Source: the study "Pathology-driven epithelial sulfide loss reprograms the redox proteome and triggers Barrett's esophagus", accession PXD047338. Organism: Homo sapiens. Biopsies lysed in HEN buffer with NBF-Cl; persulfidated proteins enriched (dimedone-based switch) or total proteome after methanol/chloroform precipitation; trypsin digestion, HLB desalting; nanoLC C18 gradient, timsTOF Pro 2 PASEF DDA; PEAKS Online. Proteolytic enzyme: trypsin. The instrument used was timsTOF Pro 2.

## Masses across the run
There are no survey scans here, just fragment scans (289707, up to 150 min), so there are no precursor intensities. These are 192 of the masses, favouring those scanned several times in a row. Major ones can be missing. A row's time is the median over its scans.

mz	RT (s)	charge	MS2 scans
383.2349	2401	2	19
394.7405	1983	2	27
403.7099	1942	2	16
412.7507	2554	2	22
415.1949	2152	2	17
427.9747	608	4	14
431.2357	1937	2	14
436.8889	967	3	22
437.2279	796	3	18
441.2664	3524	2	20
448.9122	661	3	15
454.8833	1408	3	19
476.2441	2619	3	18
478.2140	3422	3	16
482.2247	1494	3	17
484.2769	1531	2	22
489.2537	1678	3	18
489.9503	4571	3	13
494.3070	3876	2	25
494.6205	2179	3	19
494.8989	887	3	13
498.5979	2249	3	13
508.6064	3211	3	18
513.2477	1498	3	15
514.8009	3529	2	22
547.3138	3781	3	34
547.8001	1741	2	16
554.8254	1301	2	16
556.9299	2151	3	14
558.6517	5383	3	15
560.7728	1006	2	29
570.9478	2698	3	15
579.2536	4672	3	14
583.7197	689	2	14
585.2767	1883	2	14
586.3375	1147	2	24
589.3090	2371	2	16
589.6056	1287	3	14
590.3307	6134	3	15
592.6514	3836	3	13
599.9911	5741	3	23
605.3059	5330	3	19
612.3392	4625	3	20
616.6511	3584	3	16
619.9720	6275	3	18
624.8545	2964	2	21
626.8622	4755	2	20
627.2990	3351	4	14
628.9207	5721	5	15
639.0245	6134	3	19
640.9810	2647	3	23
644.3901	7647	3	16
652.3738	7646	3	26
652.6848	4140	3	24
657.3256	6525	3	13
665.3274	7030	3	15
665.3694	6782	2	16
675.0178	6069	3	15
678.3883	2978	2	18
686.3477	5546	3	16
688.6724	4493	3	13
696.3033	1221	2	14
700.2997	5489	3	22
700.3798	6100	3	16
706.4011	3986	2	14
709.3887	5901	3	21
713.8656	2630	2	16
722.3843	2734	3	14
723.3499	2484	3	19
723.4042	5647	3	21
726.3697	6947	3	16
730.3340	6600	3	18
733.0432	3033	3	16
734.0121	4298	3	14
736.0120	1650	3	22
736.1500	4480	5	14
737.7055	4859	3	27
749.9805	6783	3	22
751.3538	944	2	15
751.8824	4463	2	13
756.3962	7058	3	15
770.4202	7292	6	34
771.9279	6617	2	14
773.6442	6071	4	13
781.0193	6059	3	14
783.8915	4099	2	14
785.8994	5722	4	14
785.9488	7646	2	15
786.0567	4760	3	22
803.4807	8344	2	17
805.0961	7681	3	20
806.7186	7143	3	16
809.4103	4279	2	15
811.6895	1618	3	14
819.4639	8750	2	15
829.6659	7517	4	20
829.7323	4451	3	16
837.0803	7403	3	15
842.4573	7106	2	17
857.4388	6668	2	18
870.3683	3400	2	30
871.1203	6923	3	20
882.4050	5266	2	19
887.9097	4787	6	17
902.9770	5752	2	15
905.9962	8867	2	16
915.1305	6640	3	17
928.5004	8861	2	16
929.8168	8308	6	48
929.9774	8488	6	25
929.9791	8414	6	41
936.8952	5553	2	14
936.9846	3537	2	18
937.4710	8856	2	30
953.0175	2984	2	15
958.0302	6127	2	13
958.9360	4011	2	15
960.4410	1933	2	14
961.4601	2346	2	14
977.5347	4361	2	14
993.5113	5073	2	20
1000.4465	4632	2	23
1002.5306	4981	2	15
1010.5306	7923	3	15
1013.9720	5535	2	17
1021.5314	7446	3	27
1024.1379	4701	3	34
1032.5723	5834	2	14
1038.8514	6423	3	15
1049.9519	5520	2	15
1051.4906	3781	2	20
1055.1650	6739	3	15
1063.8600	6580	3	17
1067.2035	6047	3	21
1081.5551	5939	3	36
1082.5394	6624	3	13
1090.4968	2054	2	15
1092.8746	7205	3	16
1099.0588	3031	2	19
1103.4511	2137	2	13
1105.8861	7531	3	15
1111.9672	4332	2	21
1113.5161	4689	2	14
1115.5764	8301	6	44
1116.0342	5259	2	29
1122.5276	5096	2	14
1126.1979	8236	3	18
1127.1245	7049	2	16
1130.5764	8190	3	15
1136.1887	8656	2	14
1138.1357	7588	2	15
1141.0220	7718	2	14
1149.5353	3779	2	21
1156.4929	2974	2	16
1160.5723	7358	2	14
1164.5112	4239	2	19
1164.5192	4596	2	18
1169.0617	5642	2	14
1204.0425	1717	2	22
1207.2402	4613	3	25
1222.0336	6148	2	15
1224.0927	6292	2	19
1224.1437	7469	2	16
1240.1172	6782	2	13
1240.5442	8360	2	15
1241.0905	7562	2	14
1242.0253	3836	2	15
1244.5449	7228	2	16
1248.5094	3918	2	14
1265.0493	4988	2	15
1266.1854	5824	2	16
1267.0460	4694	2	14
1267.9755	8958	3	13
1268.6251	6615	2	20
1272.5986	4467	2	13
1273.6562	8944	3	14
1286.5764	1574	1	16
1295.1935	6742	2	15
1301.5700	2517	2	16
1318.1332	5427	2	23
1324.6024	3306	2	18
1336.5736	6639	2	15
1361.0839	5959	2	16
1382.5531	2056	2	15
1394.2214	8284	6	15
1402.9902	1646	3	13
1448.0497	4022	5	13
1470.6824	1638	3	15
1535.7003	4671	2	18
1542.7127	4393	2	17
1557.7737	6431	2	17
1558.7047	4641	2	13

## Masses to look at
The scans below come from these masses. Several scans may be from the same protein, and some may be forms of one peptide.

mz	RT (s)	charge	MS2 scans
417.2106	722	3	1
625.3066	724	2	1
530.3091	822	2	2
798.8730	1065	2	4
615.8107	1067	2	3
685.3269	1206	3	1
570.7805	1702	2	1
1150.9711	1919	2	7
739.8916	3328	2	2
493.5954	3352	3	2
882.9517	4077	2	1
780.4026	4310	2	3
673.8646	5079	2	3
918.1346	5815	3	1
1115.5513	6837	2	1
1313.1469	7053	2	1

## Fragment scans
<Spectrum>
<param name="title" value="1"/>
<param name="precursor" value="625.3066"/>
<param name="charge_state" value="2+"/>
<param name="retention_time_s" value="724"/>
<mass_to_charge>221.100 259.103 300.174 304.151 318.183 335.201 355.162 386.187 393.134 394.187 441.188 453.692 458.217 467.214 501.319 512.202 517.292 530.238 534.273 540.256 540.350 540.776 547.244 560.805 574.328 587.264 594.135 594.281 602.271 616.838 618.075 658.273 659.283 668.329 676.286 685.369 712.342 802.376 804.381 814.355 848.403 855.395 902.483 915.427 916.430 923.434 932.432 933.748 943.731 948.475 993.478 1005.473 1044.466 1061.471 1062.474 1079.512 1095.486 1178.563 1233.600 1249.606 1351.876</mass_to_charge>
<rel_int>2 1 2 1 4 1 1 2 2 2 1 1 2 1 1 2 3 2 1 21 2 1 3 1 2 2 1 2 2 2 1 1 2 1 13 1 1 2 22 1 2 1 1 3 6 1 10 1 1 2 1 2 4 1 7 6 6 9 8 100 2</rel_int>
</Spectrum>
Interpreted peaks: y4 (547.24); y5 (676.29); y6 (804.38); y7 (932.43); y8 (1079.51); y8^2 (540.26); y9 (1178.56); b3 (318.18); b5 (574.33); y5-H2O (658.27); y6-NH3^2 (394.19); y7-NH3 (915.43); y7-NH3^2 (458.22); y8-NH3 (1062.47); b3-H2O (300.17); b6-H2O (685.37); p (1249.61)
Potential peptides:
- AVFQKENEER	99%
From: Serine protease inhibitor Kazal-type 5 (SPINK5, Q9NQ38)

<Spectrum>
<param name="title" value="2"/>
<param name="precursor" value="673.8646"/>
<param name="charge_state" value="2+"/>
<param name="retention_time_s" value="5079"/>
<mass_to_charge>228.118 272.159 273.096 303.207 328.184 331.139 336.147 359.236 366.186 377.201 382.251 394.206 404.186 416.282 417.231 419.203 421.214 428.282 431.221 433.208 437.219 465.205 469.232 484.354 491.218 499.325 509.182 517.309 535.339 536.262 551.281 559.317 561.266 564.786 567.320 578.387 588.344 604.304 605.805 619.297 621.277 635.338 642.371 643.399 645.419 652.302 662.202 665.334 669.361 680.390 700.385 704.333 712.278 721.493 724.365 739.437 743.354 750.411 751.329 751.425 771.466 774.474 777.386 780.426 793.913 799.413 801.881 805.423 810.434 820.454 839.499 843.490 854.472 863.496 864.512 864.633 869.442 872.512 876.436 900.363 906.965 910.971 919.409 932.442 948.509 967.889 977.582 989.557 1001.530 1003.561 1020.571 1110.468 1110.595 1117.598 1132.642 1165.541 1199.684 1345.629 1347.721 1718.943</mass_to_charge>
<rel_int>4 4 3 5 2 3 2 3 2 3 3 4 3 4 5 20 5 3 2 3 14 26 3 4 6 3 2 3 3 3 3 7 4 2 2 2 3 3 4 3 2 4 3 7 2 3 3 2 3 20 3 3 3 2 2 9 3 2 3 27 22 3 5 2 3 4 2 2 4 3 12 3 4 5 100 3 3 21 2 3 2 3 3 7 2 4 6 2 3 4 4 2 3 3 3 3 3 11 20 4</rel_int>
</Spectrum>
Interpreted peaks: y7 (771.47); y8 (872.51); b3 (328.18); y9-H2O (1001.53)
Potential peptides:
- VDLM(+15.99)TGALILER	90%
From: Protocadherin Fat 2 (FAT2, Q9NYQ8)

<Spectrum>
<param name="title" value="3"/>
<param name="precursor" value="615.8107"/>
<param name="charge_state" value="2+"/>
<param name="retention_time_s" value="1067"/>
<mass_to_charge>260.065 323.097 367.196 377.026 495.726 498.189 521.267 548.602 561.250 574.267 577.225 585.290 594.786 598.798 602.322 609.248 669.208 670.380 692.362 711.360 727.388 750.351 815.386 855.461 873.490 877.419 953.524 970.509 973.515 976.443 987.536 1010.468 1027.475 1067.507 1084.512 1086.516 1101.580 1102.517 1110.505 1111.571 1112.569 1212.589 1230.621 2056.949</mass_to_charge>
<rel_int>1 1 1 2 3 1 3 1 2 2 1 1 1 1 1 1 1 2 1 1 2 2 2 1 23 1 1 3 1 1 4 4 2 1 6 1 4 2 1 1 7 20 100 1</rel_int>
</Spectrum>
Interpreted peaks: y3 (367.20); y5 (521.27); y8 (873.49); y9 (987.54); y10 (1101.58); b10 (1084.51); y9-NH3 (970.51); b7-NH3 (750.35); b9-NH3 (1010.47); p (1230.62)
Potential peptides:
- ENNPVRGPYGK	99%
From: Serine protease inhibitor Kazal-type 5 (SPINK5, Q9NQ38)

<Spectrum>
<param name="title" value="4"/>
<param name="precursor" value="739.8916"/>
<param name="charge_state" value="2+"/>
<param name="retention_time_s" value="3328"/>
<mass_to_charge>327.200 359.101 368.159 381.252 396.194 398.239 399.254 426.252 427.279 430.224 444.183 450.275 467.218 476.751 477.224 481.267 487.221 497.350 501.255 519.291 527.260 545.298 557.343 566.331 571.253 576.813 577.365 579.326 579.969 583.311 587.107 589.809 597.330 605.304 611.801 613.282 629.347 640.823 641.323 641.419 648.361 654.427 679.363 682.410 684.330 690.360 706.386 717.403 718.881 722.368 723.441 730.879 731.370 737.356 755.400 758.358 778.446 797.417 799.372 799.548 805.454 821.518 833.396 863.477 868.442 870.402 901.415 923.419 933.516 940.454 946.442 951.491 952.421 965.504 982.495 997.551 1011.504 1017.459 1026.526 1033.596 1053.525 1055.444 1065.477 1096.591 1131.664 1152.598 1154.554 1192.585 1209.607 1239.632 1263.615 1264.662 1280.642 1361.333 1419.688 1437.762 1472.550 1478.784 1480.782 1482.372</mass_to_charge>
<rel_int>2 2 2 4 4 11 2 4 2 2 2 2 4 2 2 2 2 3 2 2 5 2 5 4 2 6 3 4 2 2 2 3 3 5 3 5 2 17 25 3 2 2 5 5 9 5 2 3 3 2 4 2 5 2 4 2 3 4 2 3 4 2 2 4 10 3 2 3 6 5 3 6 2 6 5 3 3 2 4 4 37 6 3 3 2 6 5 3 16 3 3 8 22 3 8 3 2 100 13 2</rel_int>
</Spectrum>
Interpreted peaks: none
Potential peptides: unidentified

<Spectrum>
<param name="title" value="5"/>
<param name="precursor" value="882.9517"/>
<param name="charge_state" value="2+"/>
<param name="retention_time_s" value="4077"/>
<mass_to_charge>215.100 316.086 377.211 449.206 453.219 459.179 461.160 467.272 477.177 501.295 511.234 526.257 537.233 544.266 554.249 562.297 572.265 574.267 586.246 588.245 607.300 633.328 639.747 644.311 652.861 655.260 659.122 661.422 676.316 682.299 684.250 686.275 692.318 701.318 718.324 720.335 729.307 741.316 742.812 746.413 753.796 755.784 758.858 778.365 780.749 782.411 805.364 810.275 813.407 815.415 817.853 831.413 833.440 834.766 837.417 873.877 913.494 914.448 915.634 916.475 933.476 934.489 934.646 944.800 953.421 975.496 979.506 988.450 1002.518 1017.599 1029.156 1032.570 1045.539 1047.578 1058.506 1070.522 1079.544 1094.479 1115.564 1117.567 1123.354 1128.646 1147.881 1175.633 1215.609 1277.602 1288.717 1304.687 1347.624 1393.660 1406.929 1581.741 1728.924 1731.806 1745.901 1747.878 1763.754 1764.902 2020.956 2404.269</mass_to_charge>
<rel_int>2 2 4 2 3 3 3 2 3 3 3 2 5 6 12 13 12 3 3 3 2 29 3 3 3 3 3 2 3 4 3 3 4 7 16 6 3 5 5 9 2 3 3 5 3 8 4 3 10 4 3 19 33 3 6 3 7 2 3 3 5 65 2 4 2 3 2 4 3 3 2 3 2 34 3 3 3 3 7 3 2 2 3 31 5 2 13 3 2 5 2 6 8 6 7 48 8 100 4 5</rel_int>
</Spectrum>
Interpreted peaks: y3 (377.21); y5 (562.30); y6 (633.33); y7 (746.41); y8 (833.44); y9 (934.49); y10 (1047.58); y11 (1175.63); y12 (1288.72); y15^2 (782.41); b7 (718.32); b8 (831.41); y9-H2O (916.48); b5-H2O (459.18); b6-H2O (572.27); b7-NH3 (701.32); b8-H2O (813.41); b9-H2O (914.45); b11-NH3 (1115.56); p (1764.90)
Potential peptides:
- SNTSSLQITSIANATTR	99%
From: Hydroxyacyl-coenzyme A dehydrogenase, mitochondrial (HADH, Q16836)

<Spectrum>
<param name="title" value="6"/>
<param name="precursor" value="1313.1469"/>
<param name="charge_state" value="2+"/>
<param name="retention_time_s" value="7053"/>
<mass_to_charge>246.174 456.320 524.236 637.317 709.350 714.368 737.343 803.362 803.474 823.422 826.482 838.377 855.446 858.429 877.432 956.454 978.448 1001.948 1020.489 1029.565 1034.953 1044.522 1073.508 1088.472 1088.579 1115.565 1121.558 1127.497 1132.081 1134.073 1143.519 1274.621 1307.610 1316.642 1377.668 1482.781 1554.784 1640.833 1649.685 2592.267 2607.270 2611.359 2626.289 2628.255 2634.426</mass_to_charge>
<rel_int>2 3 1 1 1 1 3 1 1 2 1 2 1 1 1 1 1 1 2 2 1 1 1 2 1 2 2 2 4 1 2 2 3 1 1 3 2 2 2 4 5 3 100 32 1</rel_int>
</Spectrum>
Interpreted peaks: y14 (1482.78); y16 (1640.83); b6 (737.34); b10 (1143.52)
Potential peptides:
- FSEPLYTFSAPEDLPEGSEIGIVK	60%
- other	40%
From: Protocadherin Fat 2 (FAT2, Q9NYQ8), if the peptide is right

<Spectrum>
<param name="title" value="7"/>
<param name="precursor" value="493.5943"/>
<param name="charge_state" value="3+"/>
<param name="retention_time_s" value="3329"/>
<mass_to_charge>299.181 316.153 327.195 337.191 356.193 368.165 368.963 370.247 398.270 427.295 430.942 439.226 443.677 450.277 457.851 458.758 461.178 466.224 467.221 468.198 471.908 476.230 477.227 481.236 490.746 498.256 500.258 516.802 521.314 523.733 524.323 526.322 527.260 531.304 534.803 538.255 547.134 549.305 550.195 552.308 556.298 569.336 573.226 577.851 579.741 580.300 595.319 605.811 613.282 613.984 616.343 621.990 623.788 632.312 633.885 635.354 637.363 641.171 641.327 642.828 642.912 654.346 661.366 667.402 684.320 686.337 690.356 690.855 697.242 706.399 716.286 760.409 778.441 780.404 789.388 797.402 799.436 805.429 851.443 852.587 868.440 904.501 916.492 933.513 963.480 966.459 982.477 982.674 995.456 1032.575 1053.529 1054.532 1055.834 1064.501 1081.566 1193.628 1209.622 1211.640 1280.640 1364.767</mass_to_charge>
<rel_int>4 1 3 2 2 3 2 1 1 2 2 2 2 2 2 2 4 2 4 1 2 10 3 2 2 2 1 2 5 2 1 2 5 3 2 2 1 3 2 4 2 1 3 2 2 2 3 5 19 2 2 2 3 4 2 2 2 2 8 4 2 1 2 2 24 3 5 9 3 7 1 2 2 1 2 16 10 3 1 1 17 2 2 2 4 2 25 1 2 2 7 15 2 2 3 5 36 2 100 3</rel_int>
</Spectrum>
Interpreted peaks: y3 (476.23); y4 (613.28); y5 (684.32); y6 (797.40); y7 (868.44); y8 (982.48); y9 (1053.53); y9^2 (527.26); y11 (1209.62); y12 (1280.64); y13^2 (690.36); y12-NH3^2 (632.31); b9-NH3 (778.44); internal-VANA (356.19)
Potential peptides:
- VVAGVANALAHR(+0.98)YH	90%
From: Hemoglobin subunit beta (HBB, P02070, Bos taurus) (or a close relative), a common contaminant

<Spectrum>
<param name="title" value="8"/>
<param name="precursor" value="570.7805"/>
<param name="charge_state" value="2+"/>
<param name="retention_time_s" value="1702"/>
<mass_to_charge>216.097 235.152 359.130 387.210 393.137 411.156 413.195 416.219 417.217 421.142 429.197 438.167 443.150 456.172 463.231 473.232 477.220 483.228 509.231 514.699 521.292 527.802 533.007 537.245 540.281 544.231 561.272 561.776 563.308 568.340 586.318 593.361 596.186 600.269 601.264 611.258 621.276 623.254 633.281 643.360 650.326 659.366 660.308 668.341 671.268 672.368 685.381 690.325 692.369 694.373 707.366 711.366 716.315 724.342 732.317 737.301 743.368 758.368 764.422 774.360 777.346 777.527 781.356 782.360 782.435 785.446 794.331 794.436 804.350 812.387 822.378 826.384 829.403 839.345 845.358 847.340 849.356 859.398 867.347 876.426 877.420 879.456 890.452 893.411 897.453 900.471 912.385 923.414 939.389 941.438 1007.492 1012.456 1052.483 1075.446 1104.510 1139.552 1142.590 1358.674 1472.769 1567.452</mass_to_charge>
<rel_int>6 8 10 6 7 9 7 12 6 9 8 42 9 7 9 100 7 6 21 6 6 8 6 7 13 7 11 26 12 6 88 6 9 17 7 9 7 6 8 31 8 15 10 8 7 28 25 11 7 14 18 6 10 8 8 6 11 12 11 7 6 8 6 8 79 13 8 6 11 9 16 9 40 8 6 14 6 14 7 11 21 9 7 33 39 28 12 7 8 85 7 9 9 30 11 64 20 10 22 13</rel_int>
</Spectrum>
Interpreted peaks: y4 (416.22); y5 (473.23); y6 (586.32); y7 (685.38); y8 (782.44); y9 (897.45); b4 (456.17); b8 (822.38); y8-H2O (764.42); y9-H2O (879.46); b4-H2O (438.17); b6-H2O (650.33); a2 (216.10); p-H2O^2 (561.78)
Potential peptides:
- ENDPVLGPDGK	99%
From: Serine protease inhibitor Kazal-type 5 (SPINK5, Q9NQ38)

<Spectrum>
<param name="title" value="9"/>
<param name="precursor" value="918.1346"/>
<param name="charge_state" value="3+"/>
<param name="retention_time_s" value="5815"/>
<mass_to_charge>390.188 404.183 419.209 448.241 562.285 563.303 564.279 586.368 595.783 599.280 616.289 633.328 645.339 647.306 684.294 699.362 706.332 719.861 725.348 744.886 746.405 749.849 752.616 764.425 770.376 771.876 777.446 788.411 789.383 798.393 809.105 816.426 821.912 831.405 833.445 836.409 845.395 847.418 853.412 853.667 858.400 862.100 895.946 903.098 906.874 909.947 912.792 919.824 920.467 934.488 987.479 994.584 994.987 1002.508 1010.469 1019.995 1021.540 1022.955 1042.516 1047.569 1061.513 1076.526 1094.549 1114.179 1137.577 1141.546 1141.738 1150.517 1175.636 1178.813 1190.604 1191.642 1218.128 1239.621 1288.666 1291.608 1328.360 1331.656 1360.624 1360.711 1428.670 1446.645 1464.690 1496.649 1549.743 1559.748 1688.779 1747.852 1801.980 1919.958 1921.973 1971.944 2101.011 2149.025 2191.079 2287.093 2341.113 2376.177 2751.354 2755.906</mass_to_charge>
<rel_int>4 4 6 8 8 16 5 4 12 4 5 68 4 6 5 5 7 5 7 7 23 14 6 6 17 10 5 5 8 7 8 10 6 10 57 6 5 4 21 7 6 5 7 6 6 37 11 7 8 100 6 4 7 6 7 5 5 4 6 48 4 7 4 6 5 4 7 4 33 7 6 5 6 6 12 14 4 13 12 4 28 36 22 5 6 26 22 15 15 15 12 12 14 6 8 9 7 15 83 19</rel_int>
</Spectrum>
Compared with scan 5, this peptide measures about 987.49 Da heavier. The peaks in common include scan 5's y5, y6, y7, y8, y9, y10 and y11.
Interpreted peaks: y4 (448.24); y5 (562.29); y6 (633.33); y7 (746.41); y8 (833.45); y9 (934.49); y10 (1047.57); y11 (1175.64); b7 (770.38); b14 (1464.69); b15^2 (789.38); b16^2 (853.41); b17^2 (909.95); b18 (1919.96); b21 (2191.08); b23 (2376.18); y8-NH3 (816.43); y17-NH3 (1747.85); b13-NH3 (1360.62); b14-H2O (1446.65); b15-H2O (1559.75); b16-NH3 (1688.78); b19-H2O^2 (994.99); b22-H2O (2287.09)
Potential peptides:
- FAAEHTIFASNTSSLQITSIANATTR	90%
From: Hydroxyacyl-coenzyme A dehydrogenase, mitochondrial (HADH, Q16836)

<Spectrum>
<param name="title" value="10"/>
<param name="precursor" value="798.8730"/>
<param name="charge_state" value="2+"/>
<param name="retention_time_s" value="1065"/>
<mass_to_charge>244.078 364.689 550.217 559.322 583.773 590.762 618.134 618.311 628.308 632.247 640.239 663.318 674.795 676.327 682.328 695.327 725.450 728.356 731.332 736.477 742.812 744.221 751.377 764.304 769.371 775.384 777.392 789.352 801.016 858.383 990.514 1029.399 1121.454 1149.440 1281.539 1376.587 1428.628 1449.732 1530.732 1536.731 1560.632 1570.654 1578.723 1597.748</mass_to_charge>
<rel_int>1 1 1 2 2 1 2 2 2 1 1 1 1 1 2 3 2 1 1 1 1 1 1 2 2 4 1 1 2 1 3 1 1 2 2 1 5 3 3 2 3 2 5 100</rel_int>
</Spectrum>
Interpreted peaks: y5 (559.32); y7 (775.38); y9 (990.51); b12-NH3 (1376.59)
Potential peptides:
- FSEENSKTDQNLGK	60%
- other	40%
From: Serine protease inhibitor Kazal-type 5 (SPINK5, Q9NQ38), if the peptide is right

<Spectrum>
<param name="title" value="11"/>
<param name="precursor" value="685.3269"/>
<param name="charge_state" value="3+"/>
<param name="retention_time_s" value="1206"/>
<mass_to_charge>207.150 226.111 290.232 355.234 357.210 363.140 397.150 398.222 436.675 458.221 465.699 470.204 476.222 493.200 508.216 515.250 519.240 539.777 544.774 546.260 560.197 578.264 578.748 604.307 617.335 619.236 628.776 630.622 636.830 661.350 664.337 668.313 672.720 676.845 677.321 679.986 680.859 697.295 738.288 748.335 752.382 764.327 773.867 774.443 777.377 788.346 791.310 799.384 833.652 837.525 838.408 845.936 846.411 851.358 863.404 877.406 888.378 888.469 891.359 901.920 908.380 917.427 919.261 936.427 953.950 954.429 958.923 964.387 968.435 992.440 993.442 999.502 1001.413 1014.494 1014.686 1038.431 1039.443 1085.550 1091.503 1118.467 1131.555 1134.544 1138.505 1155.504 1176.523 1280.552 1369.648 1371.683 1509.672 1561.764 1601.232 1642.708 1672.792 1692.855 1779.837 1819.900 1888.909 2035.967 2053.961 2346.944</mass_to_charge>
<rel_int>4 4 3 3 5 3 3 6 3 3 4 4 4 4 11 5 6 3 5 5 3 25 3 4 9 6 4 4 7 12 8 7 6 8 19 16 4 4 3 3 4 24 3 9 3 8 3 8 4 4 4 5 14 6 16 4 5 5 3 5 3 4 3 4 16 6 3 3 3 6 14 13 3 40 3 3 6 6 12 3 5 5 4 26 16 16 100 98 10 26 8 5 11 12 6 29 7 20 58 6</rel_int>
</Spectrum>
Interpreted peaks: y6 (661.35); y7 (774.44); y8 (888.47); y10 (1131.56); y12^2 (680.86); y14 (1561.76); y16 (1819.90); y17^2 (953.95); b4 (493.20); b9 (1038.43); b11 (1280.55); b17^2 (954.43); y4-H2O (458.22); y9-NH3 (999.50); y15-H2O (1672.79); y16-NH3^2 (901.92); y17-H2O (1888.91); p (2053.96)
Potential peptides:
- FSEENSKTDQNLGKAEEK	99%
From: Serine protease inhibitor Kazal-type 5 (SPINK5, Q9NQ38)
Probable second peptide in the scan: SQYEVM(+15.99)AEQNR [z=2] - y4 (546.26); y7 (863.40); y8 (992.44); y9 (1155.50)

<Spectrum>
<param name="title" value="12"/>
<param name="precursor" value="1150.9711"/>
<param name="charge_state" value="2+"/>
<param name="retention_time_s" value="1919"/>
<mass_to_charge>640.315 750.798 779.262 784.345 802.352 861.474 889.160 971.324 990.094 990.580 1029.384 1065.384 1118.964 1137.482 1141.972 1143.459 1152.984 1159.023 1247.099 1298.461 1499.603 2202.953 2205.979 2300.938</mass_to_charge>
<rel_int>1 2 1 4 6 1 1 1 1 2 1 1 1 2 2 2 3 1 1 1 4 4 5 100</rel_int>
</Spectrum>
Interpreted peaks: none
Potential peptides: unknown

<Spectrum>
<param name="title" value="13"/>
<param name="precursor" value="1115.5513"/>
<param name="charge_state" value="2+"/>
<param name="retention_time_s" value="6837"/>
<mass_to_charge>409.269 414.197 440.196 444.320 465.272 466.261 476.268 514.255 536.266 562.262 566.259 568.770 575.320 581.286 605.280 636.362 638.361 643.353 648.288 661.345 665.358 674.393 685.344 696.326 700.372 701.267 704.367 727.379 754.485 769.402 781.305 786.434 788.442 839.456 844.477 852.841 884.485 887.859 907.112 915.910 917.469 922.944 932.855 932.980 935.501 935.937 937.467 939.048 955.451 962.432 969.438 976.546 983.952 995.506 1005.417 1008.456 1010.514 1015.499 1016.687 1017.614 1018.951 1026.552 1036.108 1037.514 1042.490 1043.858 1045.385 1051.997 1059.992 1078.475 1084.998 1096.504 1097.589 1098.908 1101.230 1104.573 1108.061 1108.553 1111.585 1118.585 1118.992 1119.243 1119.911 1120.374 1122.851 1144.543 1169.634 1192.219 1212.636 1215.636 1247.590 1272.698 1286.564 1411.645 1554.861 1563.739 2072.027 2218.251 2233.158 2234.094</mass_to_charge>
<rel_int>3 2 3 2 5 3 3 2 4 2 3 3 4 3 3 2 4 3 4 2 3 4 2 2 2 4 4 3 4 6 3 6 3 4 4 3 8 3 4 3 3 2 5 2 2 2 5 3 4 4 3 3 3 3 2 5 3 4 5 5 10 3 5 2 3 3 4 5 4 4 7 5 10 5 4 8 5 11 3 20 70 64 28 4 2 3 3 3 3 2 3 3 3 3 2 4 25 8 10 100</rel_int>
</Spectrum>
Interpreted peaks: none
Potential peptides: unassigned

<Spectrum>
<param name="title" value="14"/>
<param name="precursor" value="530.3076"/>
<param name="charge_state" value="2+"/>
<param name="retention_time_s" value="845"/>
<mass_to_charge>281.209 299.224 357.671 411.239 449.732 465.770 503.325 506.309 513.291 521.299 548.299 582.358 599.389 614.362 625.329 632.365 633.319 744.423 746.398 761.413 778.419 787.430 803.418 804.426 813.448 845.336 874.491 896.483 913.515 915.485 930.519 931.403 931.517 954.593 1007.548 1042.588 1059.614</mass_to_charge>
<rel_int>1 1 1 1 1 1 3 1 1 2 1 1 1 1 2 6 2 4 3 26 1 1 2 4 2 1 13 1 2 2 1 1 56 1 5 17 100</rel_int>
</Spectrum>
Interpreted peaks: y4 (503.33); y5 (632.37); y6 (761.41); y7 (874.49); y8 (931.52); b8 (913.52); y5-H2O (614.36); b8-NH3 (896.48); p-H2O^2 (521.30); p (1059.61)
Potential peptides:
- KGIEESLRK	99%
From: Hydroxyacyl-coenzyme A dehydrogenase, mitochondrial (HADH, Q16836)

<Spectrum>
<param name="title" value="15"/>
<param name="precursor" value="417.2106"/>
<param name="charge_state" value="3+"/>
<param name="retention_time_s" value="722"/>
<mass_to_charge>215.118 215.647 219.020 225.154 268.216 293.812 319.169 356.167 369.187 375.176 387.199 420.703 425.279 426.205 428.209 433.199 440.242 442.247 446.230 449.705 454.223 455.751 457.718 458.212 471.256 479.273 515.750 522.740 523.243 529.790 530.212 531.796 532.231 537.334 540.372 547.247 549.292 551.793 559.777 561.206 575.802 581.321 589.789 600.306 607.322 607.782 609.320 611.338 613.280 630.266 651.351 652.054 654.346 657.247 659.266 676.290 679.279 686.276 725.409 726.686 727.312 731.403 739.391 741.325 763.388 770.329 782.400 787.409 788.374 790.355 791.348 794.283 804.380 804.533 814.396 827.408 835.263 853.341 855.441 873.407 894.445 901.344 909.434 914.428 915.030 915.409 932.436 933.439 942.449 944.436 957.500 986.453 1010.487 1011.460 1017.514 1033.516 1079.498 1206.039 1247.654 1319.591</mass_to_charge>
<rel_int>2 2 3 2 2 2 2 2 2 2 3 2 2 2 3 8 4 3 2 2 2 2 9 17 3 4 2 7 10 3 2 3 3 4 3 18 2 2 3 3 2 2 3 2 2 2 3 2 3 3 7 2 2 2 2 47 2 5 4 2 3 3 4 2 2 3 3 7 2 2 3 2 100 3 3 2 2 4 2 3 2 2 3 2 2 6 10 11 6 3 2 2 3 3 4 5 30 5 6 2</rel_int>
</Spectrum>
The same neutral mass as scan 1, at another charge and at about the same time. Shared peaks include that scan's y4, y5, y6, y7 and y8.
Interpreted peaks: y3 (433.20); y4 (547.25); y5 (676.29); y6 (804.38); y7 (932.44); y8 (1079.50); y9^2 (589.79); b4 (446.23); y4-NH3 (530.21); y5-NH3 (659.27); y7-H2O (914.43); y7-NH3 (915.41); y7-H2O^2 (457.72); y7-NH3^2 (458.21); y7 isotope (933.44)
Potential peptides:
- AVFQKENEER	99%
From: Serine protease inhibitor Kazal-type 5 (SPINK5, Q9NQ38)

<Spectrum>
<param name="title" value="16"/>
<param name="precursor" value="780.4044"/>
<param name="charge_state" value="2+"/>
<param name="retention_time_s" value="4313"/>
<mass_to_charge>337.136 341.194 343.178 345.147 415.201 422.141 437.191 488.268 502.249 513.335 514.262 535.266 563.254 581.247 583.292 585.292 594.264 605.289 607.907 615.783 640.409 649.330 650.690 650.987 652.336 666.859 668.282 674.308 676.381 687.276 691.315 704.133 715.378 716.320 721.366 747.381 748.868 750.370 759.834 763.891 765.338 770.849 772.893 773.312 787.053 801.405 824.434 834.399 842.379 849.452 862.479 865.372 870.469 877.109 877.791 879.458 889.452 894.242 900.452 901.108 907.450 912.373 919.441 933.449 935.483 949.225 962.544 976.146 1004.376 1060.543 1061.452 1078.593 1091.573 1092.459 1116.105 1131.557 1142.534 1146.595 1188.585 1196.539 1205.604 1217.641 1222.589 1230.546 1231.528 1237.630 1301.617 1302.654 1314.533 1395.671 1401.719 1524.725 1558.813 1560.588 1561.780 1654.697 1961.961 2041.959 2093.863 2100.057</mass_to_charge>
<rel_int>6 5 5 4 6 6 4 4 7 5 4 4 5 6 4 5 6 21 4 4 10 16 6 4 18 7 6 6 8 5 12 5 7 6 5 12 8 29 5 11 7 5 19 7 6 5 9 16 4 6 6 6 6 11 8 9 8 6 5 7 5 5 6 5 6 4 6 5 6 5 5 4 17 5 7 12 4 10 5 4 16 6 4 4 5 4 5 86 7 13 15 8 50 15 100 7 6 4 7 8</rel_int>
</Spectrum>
Interpreted peaks: y6 (649.33); y7 (750.37); y8 (849.45); y9 (962.54); y10 (1091.57); y11 (1205.60); y12 (1302.65); y13 (1401.72); y11-NH3 (1188.59); b6-NH3 (581.25); b14-H2O (1395.67)
Potential peptides:
- ASVPNELVTFGPNSK	99%
From: Protocadherin Fat 2 (FAT2, Q9NYQ8)

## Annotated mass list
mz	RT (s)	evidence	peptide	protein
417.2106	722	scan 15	AVFQKENEER	SPINK5
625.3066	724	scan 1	AVFQKENEER	SPINK5
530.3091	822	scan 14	KGIEESLRK	HADH
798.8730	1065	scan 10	FSEENSKTDQNLGK (uncertain)	SPINK5, if the peptide is right
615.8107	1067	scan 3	ENNPVRGPYGK	SPINK5
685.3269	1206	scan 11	FSEENSKTDQNLGKAEEK	SPINK5
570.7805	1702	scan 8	ENDPVLGPDGK	SPINK5
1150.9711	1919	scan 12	unlabelled	-
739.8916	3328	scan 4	unlabelled	-
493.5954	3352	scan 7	VVAGVANALAHR(+0.98)YH	HBB of Bos taurus (or a close relative), a contaminant
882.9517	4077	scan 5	SNTSSLQITSIANATTR	HADH
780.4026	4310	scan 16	ASVPNELVTFGPNSK	FAT2
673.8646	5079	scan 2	VDLM(+15.99)TGALILER	FAT2
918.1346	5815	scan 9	FAAEHTIFASNTSSLQITSIANATTR	HADH
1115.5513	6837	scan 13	unlabelled	-
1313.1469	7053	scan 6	FSEPLYTFSAPEDLPEGSEIGIVK (uncertain)	FAT2, if the peptide is right

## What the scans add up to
- Scans 1, 3, 8, 11 and 15: 4 peptides of Serine protease inhibitor Kazal-type 5 (SPINK5, Q9NQ38). These scans cover residues 178-188, 269-286, 670-679 and 866-876 of its 1064 residues. Scan 10 may belong here too.
- Scans 2 and 16: 2 peptides of Protocadherin Fat 2 (FAT2, Q9NYQ8). These scans cover residues 974-985 and 4122-4136 of its 4349 residues. Scan 6 may belong here too.
- Scans 5, 9 and 14: 3 peptides of Hydroxyacyl-coenzyme A dehydrogenase, mitochondrial (HADH, Q16836). These scans cover residues 68-76 and 137-162 of its 314 residues.